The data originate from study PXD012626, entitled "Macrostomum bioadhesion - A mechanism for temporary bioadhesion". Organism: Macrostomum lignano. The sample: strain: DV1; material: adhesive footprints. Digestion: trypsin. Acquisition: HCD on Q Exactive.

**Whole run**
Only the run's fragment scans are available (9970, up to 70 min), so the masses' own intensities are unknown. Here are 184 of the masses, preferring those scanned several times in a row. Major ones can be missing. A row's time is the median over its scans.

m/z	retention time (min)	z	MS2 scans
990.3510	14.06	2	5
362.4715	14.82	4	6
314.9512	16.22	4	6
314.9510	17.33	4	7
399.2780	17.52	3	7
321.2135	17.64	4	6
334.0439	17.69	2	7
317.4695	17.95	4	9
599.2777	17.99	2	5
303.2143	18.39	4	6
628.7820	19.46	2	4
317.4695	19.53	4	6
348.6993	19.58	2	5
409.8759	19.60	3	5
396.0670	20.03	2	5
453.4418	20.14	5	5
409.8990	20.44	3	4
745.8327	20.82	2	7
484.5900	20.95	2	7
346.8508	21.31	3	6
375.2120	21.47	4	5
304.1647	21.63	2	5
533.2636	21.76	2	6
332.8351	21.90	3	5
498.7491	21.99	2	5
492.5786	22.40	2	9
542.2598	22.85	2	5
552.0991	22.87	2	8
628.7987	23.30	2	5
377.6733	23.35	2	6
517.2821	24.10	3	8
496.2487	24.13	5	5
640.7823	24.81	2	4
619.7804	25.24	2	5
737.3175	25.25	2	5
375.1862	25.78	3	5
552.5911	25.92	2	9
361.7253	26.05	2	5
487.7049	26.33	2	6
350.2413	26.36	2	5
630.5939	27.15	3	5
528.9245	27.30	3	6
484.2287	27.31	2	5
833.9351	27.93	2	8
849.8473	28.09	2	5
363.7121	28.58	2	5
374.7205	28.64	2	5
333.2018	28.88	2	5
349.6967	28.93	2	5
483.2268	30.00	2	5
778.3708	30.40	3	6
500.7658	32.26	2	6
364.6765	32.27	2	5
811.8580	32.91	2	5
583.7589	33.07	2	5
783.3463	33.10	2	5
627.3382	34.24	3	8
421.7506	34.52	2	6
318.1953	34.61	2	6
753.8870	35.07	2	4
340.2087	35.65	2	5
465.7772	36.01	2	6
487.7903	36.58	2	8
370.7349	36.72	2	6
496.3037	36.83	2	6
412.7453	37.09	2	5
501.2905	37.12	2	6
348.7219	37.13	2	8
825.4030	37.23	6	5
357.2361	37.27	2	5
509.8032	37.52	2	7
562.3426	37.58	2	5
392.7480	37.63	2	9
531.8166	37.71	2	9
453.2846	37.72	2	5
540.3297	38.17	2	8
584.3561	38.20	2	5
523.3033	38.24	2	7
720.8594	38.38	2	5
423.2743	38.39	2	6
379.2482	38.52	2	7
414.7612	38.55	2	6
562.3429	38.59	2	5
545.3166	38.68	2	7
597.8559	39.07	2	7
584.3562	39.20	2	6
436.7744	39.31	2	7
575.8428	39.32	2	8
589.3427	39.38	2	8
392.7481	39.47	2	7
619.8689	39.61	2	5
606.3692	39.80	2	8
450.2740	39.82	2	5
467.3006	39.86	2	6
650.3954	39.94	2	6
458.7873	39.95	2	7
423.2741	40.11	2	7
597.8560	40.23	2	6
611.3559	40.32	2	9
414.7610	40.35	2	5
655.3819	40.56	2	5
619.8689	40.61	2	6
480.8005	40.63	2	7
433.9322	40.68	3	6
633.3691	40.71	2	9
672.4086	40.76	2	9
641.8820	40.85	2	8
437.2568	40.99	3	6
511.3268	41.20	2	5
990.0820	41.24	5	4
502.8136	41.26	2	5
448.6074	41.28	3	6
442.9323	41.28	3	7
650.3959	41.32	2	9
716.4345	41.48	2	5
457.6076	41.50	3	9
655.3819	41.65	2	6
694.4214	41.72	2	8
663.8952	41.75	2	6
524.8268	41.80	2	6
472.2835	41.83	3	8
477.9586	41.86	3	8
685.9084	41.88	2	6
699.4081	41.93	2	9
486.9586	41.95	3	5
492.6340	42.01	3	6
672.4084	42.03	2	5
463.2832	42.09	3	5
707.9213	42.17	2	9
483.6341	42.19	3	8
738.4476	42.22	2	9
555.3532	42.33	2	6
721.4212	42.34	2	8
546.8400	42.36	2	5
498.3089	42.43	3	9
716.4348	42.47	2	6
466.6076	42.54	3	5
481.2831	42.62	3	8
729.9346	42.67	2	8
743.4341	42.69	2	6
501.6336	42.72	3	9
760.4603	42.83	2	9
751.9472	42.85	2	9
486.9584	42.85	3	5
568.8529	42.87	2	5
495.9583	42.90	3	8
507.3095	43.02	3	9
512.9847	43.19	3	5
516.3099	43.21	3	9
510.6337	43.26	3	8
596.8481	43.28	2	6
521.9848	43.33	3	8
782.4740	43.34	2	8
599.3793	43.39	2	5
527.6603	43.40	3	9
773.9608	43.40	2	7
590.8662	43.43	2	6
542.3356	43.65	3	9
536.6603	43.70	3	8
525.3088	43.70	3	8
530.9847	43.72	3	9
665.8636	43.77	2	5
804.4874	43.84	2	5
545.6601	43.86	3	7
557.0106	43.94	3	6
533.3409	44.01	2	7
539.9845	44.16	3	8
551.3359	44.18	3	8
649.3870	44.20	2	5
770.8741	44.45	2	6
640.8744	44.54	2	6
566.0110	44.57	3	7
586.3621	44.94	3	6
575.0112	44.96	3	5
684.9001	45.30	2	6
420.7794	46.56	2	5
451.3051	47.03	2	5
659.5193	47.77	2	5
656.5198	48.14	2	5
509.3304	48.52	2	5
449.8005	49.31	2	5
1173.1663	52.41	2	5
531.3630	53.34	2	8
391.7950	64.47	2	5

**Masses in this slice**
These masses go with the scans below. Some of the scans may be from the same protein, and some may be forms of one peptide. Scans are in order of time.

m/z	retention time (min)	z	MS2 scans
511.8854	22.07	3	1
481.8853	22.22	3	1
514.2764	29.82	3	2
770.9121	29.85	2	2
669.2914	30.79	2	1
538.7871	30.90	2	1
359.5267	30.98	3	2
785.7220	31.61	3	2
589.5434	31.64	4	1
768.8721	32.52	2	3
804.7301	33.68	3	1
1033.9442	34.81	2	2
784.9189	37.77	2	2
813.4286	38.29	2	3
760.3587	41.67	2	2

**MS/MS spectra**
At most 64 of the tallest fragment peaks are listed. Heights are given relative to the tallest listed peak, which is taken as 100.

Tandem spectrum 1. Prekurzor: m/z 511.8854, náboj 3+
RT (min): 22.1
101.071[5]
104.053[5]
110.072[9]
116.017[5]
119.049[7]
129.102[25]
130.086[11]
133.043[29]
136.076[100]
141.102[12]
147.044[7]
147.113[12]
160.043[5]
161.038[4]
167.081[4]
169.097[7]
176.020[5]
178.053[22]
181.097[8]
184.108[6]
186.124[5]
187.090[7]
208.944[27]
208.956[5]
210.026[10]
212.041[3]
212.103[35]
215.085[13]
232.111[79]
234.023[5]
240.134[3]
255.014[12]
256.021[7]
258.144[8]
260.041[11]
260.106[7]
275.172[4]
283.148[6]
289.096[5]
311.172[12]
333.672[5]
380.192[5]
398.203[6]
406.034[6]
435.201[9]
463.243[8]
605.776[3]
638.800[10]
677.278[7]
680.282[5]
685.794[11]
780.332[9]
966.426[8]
Fragment annotation: 101.071 is Q immonium, 104.053 is M immonium, 129.102 is y1-18, 130.086 is y1-17, 133.043 is C(cam) immonium, 136.076 is Y immonium, 147.113 is y1, 258.144 is y2-17, 275.172 is y2, 435.201 is y3, 605.776 is y9(2+), 677.278 is y10-17(2+), 680.282 is y5, 685.794 is y10(2+)
Peptide call: YC(cam)RLTC(cam)NMC(cam)QK, 95%

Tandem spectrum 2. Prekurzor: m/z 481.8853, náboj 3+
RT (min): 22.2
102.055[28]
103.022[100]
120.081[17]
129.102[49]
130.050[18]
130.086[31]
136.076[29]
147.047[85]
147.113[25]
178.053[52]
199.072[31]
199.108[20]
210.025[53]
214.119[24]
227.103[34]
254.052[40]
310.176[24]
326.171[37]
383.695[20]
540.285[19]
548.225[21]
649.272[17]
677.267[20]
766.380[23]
Fragment annotation: 102.055 is E immonium, 129.102 is y1-18, 130.086 is y1-17, 136.076 is Y immonium, 147.113 is y1, 310.176 is y2, 326.171 is int PEV, 383.695 is y6(2+), 540.285 is y4, 548.225 is b5, 649.272 is a6, 677.267 is b6, 766.380 is y6
Peptide call: GRC(cam)SSEPEVMYK as its M+1 isotope, 90%

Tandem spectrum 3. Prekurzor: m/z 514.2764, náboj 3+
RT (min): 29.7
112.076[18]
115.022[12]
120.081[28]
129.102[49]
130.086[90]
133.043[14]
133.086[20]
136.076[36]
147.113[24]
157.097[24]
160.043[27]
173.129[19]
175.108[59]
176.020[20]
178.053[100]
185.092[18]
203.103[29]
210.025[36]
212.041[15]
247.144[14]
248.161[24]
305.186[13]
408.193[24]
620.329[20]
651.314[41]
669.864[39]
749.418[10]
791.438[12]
Fragment annotation: 120.081 is F immonium, 129.102 is y1-18, 130.086 is y1-17, 133.043 is C(cam) immonium, 147.113 is y1, 157.097 is int GV, 175.108 is a2, 185.092 is b2-18, 203.103 is b2, 247.144 is int VF, 248.161 is y2, 408.193 is y3, 620.329 is y11(2+), 651.314 is y6, 669.864 is y12(2+), 791.438 is b7
Peptide call: TTVFRSVVSGVC(cam)TK, 99%

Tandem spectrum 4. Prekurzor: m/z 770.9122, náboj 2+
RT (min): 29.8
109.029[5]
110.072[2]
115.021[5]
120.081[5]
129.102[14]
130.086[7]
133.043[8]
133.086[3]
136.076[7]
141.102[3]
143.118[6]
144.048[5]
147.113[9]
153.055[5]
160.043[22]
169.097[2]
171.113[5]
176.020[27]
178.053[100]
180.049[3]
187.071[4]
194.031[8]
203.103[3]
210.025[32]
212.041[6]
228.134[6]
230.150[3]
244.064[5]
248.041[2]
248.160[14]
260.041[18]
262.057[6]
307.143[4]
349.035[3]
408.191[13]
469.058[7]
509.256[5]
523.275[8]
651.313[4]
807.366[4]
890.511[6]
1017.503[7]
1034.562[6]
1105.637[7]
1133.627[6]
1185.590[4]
The same neutral mass as scan 3, in a different charge state and at about the same time. The peaks in common include scan 3's b2, y1, y2, y3 and y6.
Fragment annotation: 120.081 is F immonium, 129.102 is y1-18, 130.086 is y1-17, 133.043 is C(cam) immonium, 147.113 is y1, 203.103 is b2, 230.150 is y2-18, 248.160 is y2, 408.191 is y3, 651.313 is y6, 890.511 is b8, 1034.562 is b10, 1105.637 is a11, 1133.627 is b11
Peptide call: TTVFRSVVSGVC(cam)TK, 90%

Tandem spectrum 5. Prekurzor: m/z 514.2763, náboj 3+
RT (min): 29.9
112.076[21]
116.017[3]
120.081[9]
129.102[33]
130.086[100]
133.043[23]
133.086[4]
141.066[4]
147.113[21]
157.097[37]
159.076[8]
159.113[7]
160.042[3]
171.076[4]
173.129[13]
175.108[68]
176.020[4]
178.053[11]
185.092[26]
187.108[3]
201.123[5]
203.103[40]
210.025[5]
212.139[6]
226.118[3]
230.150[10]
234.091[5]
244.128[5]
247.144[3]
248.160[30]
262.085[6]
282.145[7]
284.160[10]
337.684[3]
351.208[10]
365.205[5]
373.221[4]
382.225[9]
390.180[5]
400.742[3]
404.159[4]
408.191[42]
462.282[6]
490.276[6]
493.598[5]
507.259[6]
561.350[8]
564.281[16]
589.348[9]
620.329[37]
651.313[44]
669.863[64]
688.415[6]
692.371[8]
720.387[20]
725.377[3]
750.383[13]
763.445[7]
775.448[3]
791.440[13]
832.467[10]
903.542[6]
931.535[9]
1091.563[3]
Same precursor as scan 3 and at about the same time. Recurring here: scan 3's b2, b7, y1, y2, y3, y6, y11(2+) and y12(2+).
Fragment annotation: 120.081 is F immonium, 129.102 is y1-18, 130.086 is y1-17, 133.043 is C(cam) immonium, 147.113 is y1, 157.097 is int GV, 159.113 is int SV-28, 173.129 is int TV-28, 175.108 is a2, 185.092 is b2-18, 187.108 is int SV, 201.123 is int TV, 203.103 is b2, 226.118 is int VSG-18, 230.150 is y2-18, 234.091 is int C(cam)T-28, 244.128 is int VSG, 247.144 is int VF, 248.160 is y2, 262.085 is int C(cam)T, 284.160 is b3-18, 337.684 is b6-18(2+), 390.180 is y3-18, 404.159 is int SGVC(cam), 408.191 is y3, 490.276 is int VFRS, 507.259 is y4, 564.281 is y5, 620.329 is y11(2+), 651.313 is y6, 669.863 is y12(2+), 692.371 is b6, 720.387 is y13(2+), 750.383 is y7, 763.445 is a7, 791.440 is b7
Peptide call: TTVFRSVVSGVC(cam)TK, 99%

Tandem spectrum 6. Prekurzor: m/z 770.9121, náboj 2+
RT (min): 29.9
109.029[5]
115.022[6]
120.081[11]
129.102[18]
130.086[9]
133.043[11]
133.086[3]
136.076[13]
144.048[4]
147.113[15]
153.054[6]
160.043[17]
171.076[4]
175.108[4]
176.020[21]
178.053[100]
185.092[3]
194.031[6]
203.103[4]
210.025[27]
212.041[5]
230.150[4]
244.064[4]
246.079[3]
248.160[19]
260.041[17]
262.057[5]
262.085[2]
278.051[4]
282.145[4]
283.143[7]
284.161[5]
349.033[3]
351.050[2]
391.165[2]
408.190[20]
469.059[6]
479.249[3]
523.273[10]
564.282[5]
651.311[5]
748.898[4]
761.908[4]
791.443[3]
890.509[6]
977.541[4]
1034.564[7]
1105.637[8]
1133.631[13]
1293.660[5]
The same precursor as scan 4 and at about the same time. Recurring here: scan 4's b2, b8, b10, b11, y1, y2, y3 and y6.
Fragment annotation: 120.081 is F immonium, 129.102 is y1-18, 130.086 is y1-17, 133.043 is C(cam) immonium, 147.113 is y1, 175.108 is a2, 185.092 is b2-18, 203.103 is b2, 230.150 is y2-18, 248.160 is y2, 284.161 is b3-18, 391.165 is y3-17, 408.190 is y3, 564.282 is y5, 651.311 is y6, 761.908 is precursor-18(2+), 791.443 is b7, 890.509 is b8, 977.541 is b9, 1034.564 is b10, 1105.637 is a11, 1133.631 is b11, 1293.660 is b12
Peptide call: TTVFRSVVSGVC(cam)TK, 99%

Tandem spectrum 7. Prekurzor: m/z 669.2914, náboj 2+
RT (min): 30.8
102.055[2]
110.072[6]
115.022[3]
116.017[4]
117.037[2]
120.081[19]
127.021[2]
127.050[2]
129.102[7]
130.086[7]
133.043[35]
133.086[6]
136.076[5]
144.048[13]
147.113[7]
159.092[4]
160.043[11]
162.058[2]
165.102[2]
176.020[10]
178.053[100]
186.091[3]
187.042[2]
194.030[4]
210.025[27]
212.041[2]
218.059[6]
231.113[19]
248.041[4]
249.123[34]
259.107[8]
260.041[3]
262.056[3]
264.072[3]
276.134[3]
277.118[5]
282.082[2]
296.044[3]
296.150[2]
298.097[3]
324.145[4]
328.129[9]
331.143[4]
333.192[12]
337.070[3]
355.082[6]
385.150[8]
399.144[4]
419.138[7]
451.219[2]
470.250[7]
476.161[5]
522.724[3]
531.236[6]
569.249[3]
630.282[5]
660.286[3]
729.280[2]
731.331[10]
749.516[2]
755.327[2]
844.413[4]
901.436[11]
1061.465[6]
Fragment annotation: 102.055 is a1, 110.072 is H immonium, 120.081 is F immonium, 129.102 is y1-18, 130.086 is y1-17, 133.043 is C(cam) immonium, 147.113 is y1, 159.092 is W immonium, 249.123 is a2, 259.107 is b2-18, 277.118 is b2, 331.143 is int C(cam)GL, 333.192 is y2, 399.144 is int TC(cam)H, 419.138 is b3-18, 451.219 is y7(2+), 470.250 is y3, 476.161 is b4-18, 522.724 is y8-17(2+), 531.236 is y8(2+), 630.282 is y4, 660.286 is precursor-18(2+), 731.331 is y5, 844.413 is y6, 901.436 is y7, 1061.465 is y8
Peptide call: EFC(cam)GLTC(cam)HWK, 99%

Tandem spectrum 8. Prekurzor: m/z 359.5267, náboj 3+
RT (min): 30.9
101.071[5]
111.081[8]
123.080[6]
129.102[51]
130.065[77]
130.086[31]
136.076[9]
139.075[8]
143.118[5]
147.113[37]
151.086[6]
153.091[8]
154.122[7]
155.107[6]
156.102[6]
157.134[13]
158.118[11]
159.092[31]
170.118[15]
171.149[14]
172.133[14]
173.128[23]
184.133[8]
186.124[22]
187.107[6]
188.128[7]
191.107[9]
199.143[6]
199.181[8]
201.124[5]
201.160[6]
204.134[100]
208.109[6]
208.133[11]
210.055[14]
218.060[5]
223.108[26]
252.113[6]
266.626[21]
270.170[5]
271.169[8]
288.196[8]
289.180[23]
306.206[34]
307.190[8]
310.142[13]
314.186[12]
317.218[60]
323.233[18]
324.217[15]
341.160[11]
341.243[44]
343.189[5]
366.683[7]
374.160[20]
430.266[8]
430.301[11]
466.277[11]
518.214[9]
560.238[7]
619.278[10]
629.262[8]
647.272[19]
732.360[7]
Fragment annotation: 129.102 is y1-18, 130.086 is y1-17, 147.113 is y1, 159.092 is W immonium, 186.124 is y2-18, 187.107 is y2-17, 204.134 is y2, 218.060 is b2, 317.218 is y3, 374.160 is b3, 430.301 is y4, 560.238 is b4, 619.278 is a5, 629.262 is b5-18, 647.272 is b5
Peptide call: GC(cam)RWSILGK, 99%

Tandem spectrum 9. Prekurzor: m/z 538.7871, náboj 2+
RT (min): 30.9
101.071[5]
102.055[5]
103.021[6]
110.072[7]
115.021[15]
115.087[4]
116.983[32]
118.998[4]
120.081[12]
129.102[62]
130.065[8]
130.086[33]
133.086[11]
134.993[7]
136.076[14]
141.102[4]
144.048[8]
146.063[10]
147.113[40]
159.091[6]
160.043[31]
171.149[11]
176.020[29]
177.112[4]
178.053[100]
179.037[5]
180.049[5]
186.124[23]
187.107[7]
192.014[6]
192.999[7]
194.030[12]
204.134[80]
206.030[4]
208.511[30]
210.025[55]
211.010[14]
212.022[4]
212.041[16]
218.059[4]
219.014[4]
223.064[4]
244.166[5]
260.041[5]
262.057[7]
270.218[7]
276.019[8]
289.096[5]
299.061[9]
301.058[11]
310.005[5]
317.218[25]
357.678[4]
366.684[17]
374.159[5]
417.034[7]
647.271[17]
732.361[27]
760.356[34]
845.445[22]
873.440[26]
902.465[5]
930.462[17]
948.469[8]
Same neutral mass as scan 8, at another charge and at about the same time. Recurring here: that scan's b2, b3, b5, y1, y2 and y3.
Fragment annotation: 129.102 is y1-18, 130.086 is y1-17, 147.113 is y1, 159.091 is W immonium, 186.124 is y2-18, 187.107 is y2-17, 204.134 is y2, 218.059 is b2, 317.218 is y3, 374.159 is b3, 647.271 is b5, 732.361 is a6, 760.356 is b6, 845.445 is a7, 873.440 is b7, 902.465 is a8, 930.462 is b8
Peptide call: GC(cam)RWSILGK, 99%

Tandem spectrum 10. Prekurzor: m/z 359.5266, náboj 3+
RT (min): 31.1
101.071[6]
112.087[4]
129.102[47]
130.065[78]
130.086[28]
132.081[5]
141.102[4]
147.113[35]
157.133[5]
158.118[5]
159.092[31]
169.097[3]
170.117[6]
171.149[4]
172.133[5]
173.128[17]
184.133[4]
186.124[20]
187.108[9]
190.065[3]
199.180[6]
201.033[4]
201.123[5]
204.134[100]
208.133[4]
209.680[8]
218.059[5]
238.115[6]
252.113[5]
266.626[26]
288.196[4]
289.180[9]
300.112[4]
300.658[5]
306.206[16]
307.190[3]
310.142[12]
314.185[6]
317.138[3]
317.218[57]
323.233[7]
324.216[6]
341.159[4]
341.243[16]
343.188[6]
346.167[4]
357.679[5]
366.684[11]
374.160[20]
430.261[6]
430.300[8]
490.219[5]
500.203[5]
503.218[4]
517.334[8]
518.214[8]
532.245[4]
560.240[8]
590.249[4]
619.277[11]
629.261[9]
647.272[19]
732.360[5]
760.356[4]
The same precursor as scan 8 and at about the same time. The peaks in common include scan 8's b2, b3, b4, b5, y1, y2, y3 and y4.
Fragment annotation: 112.087 is R-17 immonium, 129.102 is y1-18, 130.086 is y1-17, 147.113 is y1, 159.092 is W immonium, 173.128 is int SI-28, 186.124 is y2-18, 187.108 is y2-17, 190.065 is a2, 201.123 is int SI, 204.134 is y2, 218.059 is b2, 317.138 is int C(cam)R, 317.218 is y3, 343.188 is int RW, 346.167 is a3, 374.160 is b3, 430.261 is y7(2+), 430.300 is y4, 503.218 is int C(cam)RW, 517.334 is y5, 532.245 is a4, 560.240 is b4, 590.249 is int C(cam)RWS, 619.277 is a5, 629.261 is b5-18, 647.272 is b5, 732.360 is a6, 760.356 is b6
Peptide call: GC(cam)RWSILGK, 99%

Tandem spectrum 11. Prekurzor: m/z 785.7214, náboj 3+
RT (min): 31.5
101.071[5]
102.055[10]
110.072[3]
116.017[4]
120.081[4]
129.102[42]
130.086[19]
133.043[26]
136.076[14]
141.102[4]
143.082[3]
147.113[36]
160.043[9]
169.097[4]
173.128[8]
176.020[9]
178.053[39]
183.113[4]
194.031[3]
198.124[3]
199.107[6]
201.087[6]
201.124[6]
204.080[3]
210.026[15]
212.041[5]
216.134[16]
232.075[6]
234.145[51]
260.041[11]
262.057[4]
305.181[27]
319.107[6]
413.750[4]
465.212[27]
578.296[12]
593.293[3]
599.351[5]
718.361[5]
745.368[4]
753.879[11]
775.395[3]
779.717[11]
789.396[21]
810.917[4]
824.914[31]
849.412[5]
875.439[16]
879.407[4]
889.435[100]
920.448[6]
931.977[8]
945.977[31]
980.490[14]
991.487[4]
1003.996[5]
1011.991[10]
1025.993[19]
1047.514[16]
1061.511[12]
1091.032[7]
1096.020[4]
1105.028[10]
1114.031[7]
Fragment annotation: 101.071 is Q immonium, 102.055 is E immonium, 129.102 is y1-18, 130.086 is y1-17, 133.043 is C(cam) immonium, 136.076 is Y immonium, 143.082 is int AA, 147.113 is y1, 173.128 is a2, 183.113 is b2-18, 201.087 is int EA, 201.124 is b2, 204.080 is int C(cam)A-28, 216.134 is y2-18, 232.075 is int C(cam)A, 234.145 is y2, 305.181 is y3, 319.107 is int C(cam)AS, 413.750 is b7(2+), 465.212 is y4, 578.296 is y5, 599.351 is b5, 718.361 is b12(2+), 745.368 is b13-17(2+), 753.879 is b13(2+), 779.717 is precursor-18(3+), 789.396 is b14(2+), 824.914 is b15(2+), 849.412 is y8, 889.435 is b16(2+), 920.448 is y9, 945.977 is b17(2+), 991.487 is y10, 1025.993 is b18(2+), 1061.511 is b19(2+), 1096.020 is b20-18(2+), 1105.028 is b20(2+)
Peptide call: SLIREARC(cam)QSYAAAAEIC(cam)ASK, 99%

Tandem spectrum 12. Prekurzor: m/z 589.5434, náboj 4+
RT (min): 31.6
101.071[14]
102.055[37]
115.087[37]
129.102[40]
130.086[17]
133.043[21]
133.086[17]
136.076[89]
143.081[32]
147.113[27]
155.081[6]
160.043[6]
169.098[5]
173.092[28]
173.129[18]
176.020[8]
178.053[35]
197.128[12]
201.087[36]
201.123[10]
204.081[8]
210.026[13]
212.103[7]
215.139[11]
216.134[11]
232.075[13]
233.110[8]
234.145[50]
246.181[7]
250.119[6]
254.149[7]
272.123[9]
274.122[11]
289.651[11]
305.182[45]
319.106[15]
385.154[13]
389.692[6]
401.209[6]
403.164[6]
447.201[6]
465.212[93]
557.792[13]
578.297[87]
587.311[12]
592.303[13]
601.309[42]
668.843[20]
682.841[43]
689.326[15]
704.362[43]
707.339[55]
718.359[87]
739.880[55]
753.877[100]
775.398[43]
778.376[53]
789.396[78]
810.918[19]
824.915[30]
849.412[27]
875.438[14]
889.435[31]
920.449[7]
Same neutral mass as scan 11, in a different charge state and at about the same time. Shared peaks include that scan's b16(2+), y1, y2, y3, y4, y5, y8 and y9.
Fragment annotation: 101.071 is Q immonium, 102.055 is E immonium, 115.087 is int AA-28, 129.102 is y1-18, 130.086 is y1-17, 133.043 is C(cam) immonium, 136.076 is Y immonium, 143.081 is int AA, 147.113 is y1, 173.092 is int EA-28, 173.129 is a2, 201.087 is int EA, 201.123 is b2, 204.081 is int C(cam)A-28, 216.134 is y2-18, 232.075 is int C(cam)A, 233.110 is y4(2+), 234.145 is y2, 272.123 is int AAE, 274.122 is int IC(cam), 289.651 is y5(2+), 305.182 is y3, 319.106 is int C(cam)AS, 385.154 is int EIC(cam)-18, 389.692 is y7(2+), 401.209 is b10(3+), 403.164 is int EIC(cam), 447.201 is y4-18, 465.212 is y4, 557.792 is b9(2+), 578.297 is y5, 592.303 is b10-18(2+), 601.309 is b10(2+), 682.841 is b11(2+), 689.326 is y6-18, 707.339 is y6, 718.359 is b12(2+), 753.877 is b13(2+), 778.376 is y7, 789.396 is b14(2+), 824.915 is b15(2+), 849.412 is y8, 889.435 is b16(2+), 920.449 is y9
Peptide call: SLIREARC(cam)QSYAAAAEIC(cam)ASK, 99%

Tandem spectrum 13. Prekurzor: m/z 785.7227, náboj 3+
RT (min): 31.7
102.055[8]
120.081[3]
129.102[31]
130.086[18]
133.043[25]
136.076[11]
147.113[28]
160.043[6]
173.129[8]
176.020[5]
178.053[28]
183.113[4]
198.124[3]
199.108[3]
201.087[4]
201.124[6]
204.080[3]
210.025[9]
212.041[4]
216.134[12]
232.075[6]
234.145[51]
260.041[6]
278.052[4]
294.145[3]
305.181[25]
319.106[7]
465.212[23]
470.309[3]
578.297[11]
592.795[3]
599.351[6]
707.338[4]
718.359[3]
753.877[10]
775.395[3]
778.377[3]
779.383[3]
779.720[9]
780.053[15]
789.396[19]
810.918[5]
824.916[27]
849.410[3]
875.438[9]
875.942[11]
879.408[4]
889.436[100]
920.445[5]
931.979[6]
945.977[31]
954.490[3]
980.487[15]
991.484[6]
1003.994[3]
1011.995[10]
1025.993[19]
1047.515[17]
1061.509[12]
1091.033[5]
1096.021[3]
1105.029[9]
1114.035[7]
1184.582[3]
The same neutral mass as scan 12, at another charge and at about the same time. Recurring here: scan 12's y2, y3, y4, y5, y6, y7, y8 and y9.
Fragment annotation: 102.055 is E immonium, 129.102 is y1-18, 130.086 is y1-17, 133.043 is C(cam) immonium, 136.076 is Y immonium, 147.113 is y1, 173.129 is a2, 183.113 is b2-18, 201.087 is int EA, 201.124 is b2, 204.080 is int C(cam)A-28, 216.134 is y2-18, 232.075 is int C(cam)A, 234.145 is y2, 305.181 is y3, 319.106 is int C(cam)AS, 465.212 is y4, 470.309 is b4, 578.297 is y5, 592.795 is b10-17(2+), 599.351 is b5, 707.338 is y6, 718.359 is b12(2+), 753.877 is b13(2+), 778.377 is y7, 779.720 is precursor-18(3+), 780.053 is precursor-17(3+), 789.396 is b14(2+), 824.916 is b15(2+), 849.410 is y8, 889.436 is b16(2+), 920.445 is y9, 945.977 is b17(2+), 991.484 is y10, 1025.993 is b18(2+), 1061.509 is b19(2+), 1096.021 is b20-18(2+), 1105.029 is b20(2+), 1184.582 is b10-17
Peptide call: SLIREARC(cam)QSYAAAAEIC(cam)ASK, 99%

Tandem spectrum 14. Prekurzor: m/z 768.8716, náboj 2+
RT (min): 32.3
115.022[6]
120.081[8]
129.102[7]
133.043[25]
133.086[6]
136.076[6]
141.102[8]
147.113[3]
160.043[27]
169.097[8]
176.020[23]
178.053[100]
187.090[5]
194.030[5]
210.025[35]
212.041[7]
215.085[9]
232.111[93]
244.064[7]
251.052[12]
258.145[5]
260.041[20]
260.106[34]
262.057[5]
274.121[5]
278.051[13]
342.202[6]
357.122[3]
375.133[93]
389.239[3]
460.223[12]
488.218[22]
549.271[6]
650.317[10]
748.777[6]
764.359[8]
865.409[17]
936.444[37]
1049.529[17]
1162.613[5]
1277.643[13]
Fragment annotation: 129.102 is y1-18, 133.043 is a1, 147.113 is y1, 232.111 is a2, 258.145 is y2-18, 260.106 is b2, 274.121 is int C(cam)L, 342.202 is int DLI, 357.122 is b3-18, 375.133 is b3, 389.239 is y3, 460.223 is a4, 488.218 is b4, 549.271 is y4, 650.317 is y5, 764.359 is y6, 865.409 is y7, 936.444 is y8, 1049.529 is y9, 1162.613 is y10, 1277.643 is y11
Peptide call: C(cam)VDLIATNTC(cam)LEK, 99%

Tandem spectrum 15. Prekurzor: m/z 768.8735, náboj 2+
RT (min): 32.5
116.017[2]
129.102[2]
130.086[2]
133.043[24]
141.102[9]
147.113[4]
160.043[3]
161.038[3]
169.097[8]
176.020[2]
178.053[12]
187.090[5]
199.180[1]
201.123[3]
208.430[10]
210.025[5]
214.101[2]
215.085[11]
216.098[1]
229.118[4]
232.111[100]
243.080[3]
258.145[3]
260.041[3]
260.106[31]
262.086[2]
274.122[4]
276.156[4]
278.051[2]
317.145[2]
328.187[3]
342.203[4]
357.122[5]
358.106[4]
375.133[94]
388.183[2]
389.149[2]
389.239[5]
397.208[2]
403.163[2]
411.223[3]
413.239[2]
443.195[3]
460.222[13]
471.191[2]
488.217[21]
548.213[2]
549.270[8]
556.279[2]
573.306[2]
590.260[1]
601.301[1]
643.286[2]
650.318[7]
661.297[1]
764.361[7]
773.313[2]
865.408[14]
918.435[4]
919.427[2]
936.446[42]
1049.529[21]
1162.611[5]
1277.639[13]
The same precursor as scan 14 and at about the same time. Recurring here: that scan's y4, y5, y6, y7, y8, y9, y10 and y11.
Fragment annotation: 129.102 is y1-18, 130.086 is y1-17, 133.043 is a1, 147.113 is y1, 201.123 is int DL-28, 216.098 is int TN, 229.118 is int DL, 232.111 is a2, 258.145 is y2-18, 260.106 is b2, 262.086 is int TC(cam), 274.122 is int C(cam)L, 276.156 is y2, 317.145 is int TNT, 328.187 is int VDL, 342.203 is int DLI, 357.122 is b3-18, 375.133 is b3, 388.183 is int ATNT, 389.239 is y3, 403.163 is int C(cam)LE, 413.239 is int DLIA, 460.222 is a4, 488.217 is b4, 549.270 is y4, 573.306 is a5, 601.301 is b5, 650.318 is y5, 764.361 is y6, 865.408 is y7, 918.435 is y8-18, 919.427 is y8-17, 936.446 is y8, 1049.529 is y9, 1162.611 is y10, 1277.639 is y11
Peptide call: C(cam)VDLIATNTC(cam)LEK, 99%

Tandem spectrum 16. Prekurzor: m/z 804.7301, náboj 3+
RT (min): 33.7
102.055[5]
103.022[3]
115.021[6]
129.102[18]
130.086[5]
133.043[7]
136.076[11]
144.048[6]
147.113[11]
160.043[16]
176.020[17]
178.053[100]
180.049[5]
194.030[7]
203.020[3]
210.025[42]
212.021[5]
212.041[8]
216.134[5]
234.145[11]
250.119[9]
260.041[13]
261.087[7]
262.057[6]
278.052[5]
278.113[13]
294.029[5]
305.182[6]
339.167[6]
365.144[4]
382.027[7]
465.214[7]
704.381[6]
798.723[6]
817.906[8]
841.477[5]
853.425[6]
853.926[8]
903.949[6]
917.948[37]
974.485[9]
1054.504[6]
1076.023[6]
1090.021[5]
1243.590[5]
Fragment annotation: -
Peptide call: unidentified

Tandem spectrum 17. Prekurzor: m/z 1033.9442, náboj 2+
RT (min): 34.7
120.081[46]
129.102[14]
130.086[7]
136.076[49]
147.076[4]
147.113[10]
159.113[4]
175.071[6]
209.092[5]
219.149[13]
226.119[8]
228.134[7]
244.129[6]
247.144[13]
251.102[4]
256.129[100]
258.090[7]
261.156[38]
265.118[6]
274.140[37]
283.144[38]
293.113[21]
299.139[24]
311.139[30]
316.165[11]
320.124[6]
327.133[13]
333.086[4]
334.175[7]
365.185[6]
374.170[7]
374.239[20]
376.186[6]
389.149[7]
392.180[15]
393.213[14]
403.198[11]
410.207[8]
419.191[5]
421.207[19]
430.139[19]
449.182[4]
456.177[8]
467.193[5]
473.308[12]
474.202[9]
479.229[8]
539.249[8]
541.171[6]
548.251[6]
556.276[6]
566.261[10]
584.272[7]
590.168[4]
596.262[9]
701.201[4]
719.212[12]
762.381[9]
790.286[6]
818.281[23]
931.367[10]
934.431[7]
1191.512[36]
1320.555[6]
Fragment annotation: 120.081 is F immonium, 129.102 is y1-18, 130.086 is y1-17, 136.076 is Y immonium, 147.076 is a2, 147.113 is y1, 175.071 is b2, 219.149 is int VF-28, 228.134 is int IN, 244.129 is y2-17, 247.144 is int VF, 256.129 is b3-18, 258.090 is int PC(cam), 261.156 is y2, 265.118 is int YE-28, 274.140 is b3, 283.144 is int FY-28, 293.113 is int YE, 299.139 is int YY-28, 311.139 is int FY, 316.165 is int SVF-18, 327.133 is int YY, 333.086 is int C(cam)GD, 334.175 is int SVF, 374.239 is y3, 389.149 is int C(cam)EV, 393.213 is a4, 403.198 is b4-18, 410.207 is int VFY, 421.207 is b4, 430.139 is int PC(cam)GD, 456.177 is int YYE, 473.308 is y4, 474.202 is int FYY, 556.276 is a5, 566.261 is b5-18, 584.272 is b5, 590.168 is int PC(cam)GDC(cam), 596.262 is y10(2+), 719.212 is int PC(cam)GDC(cam)E, 762.381 is y6, 934.431 is y8, 1191.512 is y10, 1320.555 is y11
Peptide call: SSVFYYEPC(cam)GDC(cam)EVINK, 99%

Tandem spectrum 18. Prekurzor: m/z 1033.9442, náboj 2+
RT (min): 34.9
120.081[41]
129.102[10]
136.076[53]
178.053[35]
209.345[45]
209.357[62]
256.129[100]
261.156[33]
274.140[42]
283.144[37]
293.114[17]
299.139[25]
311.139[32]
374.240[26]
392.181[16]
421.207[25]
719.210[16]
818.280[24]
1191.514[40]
Same precursor as scan 17 and at about the same time. Shared peaks include scan 17's b3, b4, y2, y3 and y10.
Fragment annotation: 120.081 is F immonium, 129.102 is y1-18, 136.076 is Y immonium, 256.129 is b3-18, 261.156 is y2, 274.140 is b3, 283.144 is int FY-28, 293.114 is int YE, 311.139 is int FY, 374.240 is y3, 421.207 is b4, 719.210 is int PC(cam)GDC(cam)E, 1191.514 is y10
Peptide call: SSVFYYEPC(cam)GDC(cam)EVINK, 90%

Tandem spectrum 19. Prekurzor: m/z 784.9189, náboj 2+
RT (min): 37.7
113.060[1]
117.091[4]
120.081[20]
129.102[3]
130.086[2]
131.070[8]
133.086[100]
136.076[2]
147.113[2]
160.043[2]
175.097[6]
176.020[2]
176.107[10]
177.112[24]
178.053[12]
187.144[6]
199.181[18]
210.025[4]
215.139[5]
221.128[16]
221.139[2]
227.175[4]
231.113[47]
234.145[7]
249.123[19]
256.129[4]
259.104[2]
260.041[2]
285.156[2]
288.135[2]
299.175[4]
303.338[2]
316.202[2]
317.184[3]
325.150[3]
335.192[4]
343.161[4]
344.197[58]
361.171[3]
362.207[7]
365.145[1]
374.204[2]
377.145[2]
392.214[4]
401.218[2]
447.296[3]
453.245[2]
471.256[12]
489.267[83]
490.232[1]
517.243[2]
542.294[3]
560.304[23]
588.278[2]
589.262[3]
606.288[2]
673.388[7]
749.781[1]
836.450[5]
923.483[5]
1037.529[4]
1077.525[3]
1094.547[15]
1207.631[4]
Fragment annotation: 120.081 is F immonium, 129.102 is y1-18, 130.086 is y1-17, 136.076 is Y immonium, 147.113 is y1, 187.144 is int TL-28, 199.181 is int LI-28, 215.139 is int TL, 221.128 is a2, 227.175 is int LI, 231.113 is b2-18, 234.145 is y2, 249.123 is b2, 256.129 is int PGT, 259.104 is int GNS, 285.156 is int IGN, 317.184 is y3-18, 335.192 is y3, 343.161 is int PGTS, 344.197 is b3-18, 362.207 is b3, 365.145 is int NSY, 374.204 is y4-18, 392.214 is y4, 471.256 is y5-18, 489.267 is y5, 542.294 is y6-18, 560.304 is y6, 673.388 is y7, 836.450 is y8, 923.483 is y9, 1037.529 is y10, 1077.525 is y11-17, 1094.547 is y11, 1207.631 is y12
Peptide call: FTLIGNSYLAPGTSK, 99%

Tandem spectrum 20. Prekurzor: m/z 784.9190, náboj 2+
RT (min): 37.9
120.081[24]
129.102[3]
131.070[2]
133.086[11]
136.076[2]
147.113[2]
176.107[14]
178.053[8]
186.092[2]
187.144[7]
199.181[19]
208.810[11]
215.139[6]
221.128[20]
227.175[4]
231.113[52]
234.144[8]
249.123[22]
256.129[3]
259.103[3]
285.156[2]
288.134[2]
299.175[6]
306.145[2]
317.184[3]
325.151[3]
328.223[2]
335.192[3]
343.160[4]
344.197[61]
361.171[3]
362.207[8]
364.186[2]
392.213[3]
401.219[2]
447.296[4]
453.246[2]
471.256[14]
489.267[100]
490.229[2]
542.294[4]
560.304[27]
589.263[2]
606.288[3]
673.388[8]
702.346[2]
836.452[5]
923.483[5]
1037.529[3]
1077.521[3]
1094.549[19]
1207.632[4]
The same precursor as scan 19 and at about the same time. Shared peaks include that scan's y5, y6, y7, y8, y9, y10, y11 and y12.
Fragment annotation: 120.081 is F immonium, 129.102 is y1-18, 136.076 is Y immonium, 147.113 is y1, 187.144 is int TL-28, 199.181 is int LI-28, 215.139 is int TL, 221.128 is a2, 227.175 is int LI, 231.113 is b2-18, 234.144 is y2, 249.123 is b2, 256.129 is int PGT, 259.103 is int GNS, 285.156 is int IGN, 317.184 is y3-18, 328.223 is int TLI, 335.192 is y3, 343.160 is int PGTS, 344.197 is b3-18, 362.207 is b3, 364.186 is int SYL, 392.213 is y4, 471.256 is y5-18, 489.267 is y5, 542.294 is y6-18, 560.304 is y6, 673.388 is y7, 836.452 is y8, 923.483 is y9, 1037.529 is y10, 1077.521 is y11-17, 1094.549 is y11, 1207.632 is y12
Peptide call: FTLIGNSYLAPGTSK, 99%

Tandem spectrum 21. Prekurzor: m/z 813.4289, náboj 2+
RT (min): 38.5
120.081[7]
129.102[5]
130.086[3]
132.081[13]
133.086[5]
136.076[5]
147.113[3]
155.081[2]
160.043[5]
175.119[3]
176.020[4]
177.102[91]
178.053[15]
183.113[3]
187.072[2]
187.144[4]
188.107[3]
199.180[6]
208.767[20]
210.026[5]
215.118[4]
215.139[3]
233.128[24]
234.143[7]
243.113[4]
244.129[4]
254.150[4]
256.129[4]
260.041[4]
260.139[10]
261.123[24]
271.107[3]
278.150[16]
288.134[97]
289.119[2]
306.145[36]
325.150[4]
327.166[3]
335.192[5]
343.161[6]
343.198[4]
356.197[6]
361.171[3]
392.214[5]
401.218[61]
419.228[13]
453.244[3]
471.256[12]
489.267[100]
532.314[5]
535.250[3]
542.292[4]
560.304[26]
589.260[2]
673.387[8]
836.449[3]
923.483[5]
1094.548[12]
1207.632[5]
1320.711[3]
Compared with scan 20, this peptide measures about 57.02 Da heavier. Recurring here: scan 20's y4, y5, y6, y7, y8, y9, y11 and y12. Shifted by that mass: that scan's b2 to 306.145, b3 to 419.228.
Fragment annotation: 120.081 is F immonium, 129.102 is y1-18, 130.086 is y1-17, 136.076 is Y immonium, 147.113 is y1, 155.081 is int PG, 177.102 is a1, 187.144 is int TL-28, 215.139 is int TL, 234.143 is y2, 256.129 is int PGT, 278.150 is a2, 288.134 is b2-18, 306.145 is b2, 327.166 is int APGT, 335.192 is y3, 343.161 is int PGTS, 392.214 is y4, 401.218 is b3-18, 419.228 is b3, 453.244 is y9-18(2+), 471.256 is y5-18, 489.267 is y5, 532.314 is b4, 542.292 is y6-18, 560.304 is y6, 673.387 is y7, 836.449 is y8, 923.483 is y9, 1094.548 is y11, 1207.632 is y12, 1320.711 is y13
Peptide call: (cam)-FTLIGNSYLAPGTSK, 75%

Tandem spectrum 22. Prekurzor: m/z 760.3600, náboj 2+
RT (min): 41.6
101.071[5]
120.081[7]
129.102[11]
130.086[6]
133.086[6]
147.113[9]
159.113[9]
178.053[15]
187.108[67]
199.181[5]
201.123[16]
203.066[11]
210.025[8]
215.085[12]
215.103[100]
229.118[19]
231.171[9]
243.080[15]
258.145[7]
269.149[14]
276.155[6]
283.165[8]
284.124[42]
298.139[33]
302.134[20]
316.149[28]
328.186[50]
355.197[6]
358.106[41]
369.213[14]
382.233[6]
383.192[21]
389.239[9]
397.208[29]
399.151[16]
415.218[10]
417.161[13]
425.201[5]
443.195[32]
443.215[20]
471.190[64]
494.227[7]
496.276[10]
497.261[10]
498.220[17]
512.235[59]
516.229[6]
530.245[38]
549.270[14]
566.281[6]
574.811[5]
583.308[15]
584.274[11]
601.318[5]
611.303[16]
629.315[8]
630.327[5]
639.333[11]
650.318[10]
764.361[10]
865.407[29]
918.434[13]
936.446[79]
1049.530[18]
Against scan 14, this peptide measures about 17.02 Da lighter. Shared peaks include scan 14's y1, y3, y4, y5, y6, y7, y8 and y9. Moved by the same mass: scan 14's b2 to 243.080, b3 to 358.106, b4 to 471.190.
Fragment annotation: 129.102 is y1-18, 130.086 is y1-17, 147.113 is y1, 215.085 is a2, 243.080 is b2, 258.145 is y2-18, 276.155 is y2, 328.186 is int VDL, 358.106 is b3, 389.239 is y3, 443.195 is a4, 471.190 is b4, 549.270 is y4, 584.274 is b5, 650.318 is y5, 764.361 is y6, 865.407 is y7, 918.434 is y8-18, 936.446 is y8, 1049.530 is y9
Peptide call: C(pyrocam)VDLIATNTC(cam)LEK, 75%

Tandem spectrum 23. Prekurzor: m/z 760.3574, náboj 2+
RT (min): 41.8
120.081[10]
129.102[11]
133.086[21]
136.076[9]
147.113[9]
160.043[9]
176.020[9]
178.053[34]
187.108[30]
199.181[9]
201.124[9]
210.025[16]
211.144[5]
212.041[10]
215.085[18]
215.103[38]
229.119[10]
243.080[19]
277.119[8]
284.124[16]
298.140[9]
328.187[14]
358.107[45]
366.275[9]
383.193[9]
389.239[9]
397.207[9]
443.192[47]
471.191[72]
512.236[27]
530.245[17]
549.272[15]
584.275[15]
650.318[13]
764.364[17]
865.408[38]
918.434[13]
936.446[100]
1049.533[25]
Relative to scan 14, this peptide measures about 17.03 Da lighter. Recurring here: that scan's y1, y3, y4, y5, y6, y7, y8 and y9. Shifted by that mass: that scan's b2 to 243.080, b3 to 358.107, b4 to 471.191.
Fragment annotation: 129.102 is y1-18, 147.113 is y1, 187.108 is int VD-28, 201.124 is int DL-28, 215.085 is a2, 215.103 is int VD, 229.119 is int DL, 243.080 is b2, 328.187 is int VDL, 358.107 is b3, 389.239 is y3, 443.192 is a4, 471.191 is b4, 549.272 is y4, 584.275 is b5, 650.318 is y5, 764.364 is y6, 865.408 is y7, 918.434 is y8-18, 936.446 is y8, 1049.533 is y9
Peptide call: C(pyrocam)VDLIATNTC(cam)LEK, 75%

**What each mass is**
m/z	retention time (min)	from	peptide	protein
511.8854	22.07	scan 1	YC(cam)RLTC(cam)NMC(cam)QK	VWFD domain-containing protein (A0A267H9D8)
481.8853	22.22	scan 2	GRC(cam)SSEPEVMYK as its M+1 isotope	VWFD domain-containing protein (A0A267H9D8)
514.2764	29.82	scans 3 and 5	TTVFRSVVSGVC(cam)TK	VWFD domain-containing protein (A0A267H9D8)
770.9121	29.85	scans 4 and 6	TTVFRSVVSGVC(cam)TK	VWFD domain-containing protein (A0A267H9D8)
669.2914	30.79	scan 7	EFC(cam)GLTC(cam)HWK	VWFD domain-containing protein (A0A267H9D8)
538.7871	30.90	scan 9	GC(cam)RWSILGK	VWFD domain-containing protein (A0A267H9D8)
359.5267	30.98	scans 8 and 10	GC(cam)RWSILGK	VWFD domain-containing protein (A0A267H9D8)
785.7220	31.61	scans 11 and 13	SLIREARC(cam)QSYAAAAEIC(cam)ASK	VWFD domain-containing protein (A0A267H9D8)
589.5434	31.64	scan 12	SLIREARC(cam)QSYAAAAEIC(cam)ASK	VWFD domain-containing protein (A0A267H9D8)
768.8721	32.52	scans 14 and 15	C(cam)VDLIATNTC(cam)LEK	VWFD domain-containing protein (A0A267H9D8)
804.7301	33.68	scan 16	no label	-
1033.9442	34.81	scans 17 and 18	SSVFYYEPC(cam)GDC(cam)EVINK	VWFD domain-containing protein (A0A267H9D8)
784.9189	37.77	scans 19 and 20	FTLIGNSYLAPGTSK	VWFD domain-containing protein (A0A267H9D8)
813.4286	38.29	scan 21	(cam)-FTLIGNSYLAPGTSK (uncertain)	VWFD domain-containing protein (A0A267H9D8), if the peptide is right
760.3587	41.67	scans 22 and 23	C(pyrocam)VDLIATNTC(cam)LEK (uncertain)	VWFD domain-containing protein (A0A267H9D8), if the peptide is right

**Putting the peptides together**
- Scans 1, 2, 3, 4, 5, 6, 7, 8, 9, 10, 11, 12, 13, 14, 15, 17, 18, 19 and 20: 9 peptides of VWFD domain-containing protein (BOX15_Mlig026472g1, A0A267H9D8). These scans cover residues 119-127, 246-260, 324-344, 436-458, 461-473, 486-495 and 523-553 of its 3797 residues. Scans 21, 22 and 23 may belong here too.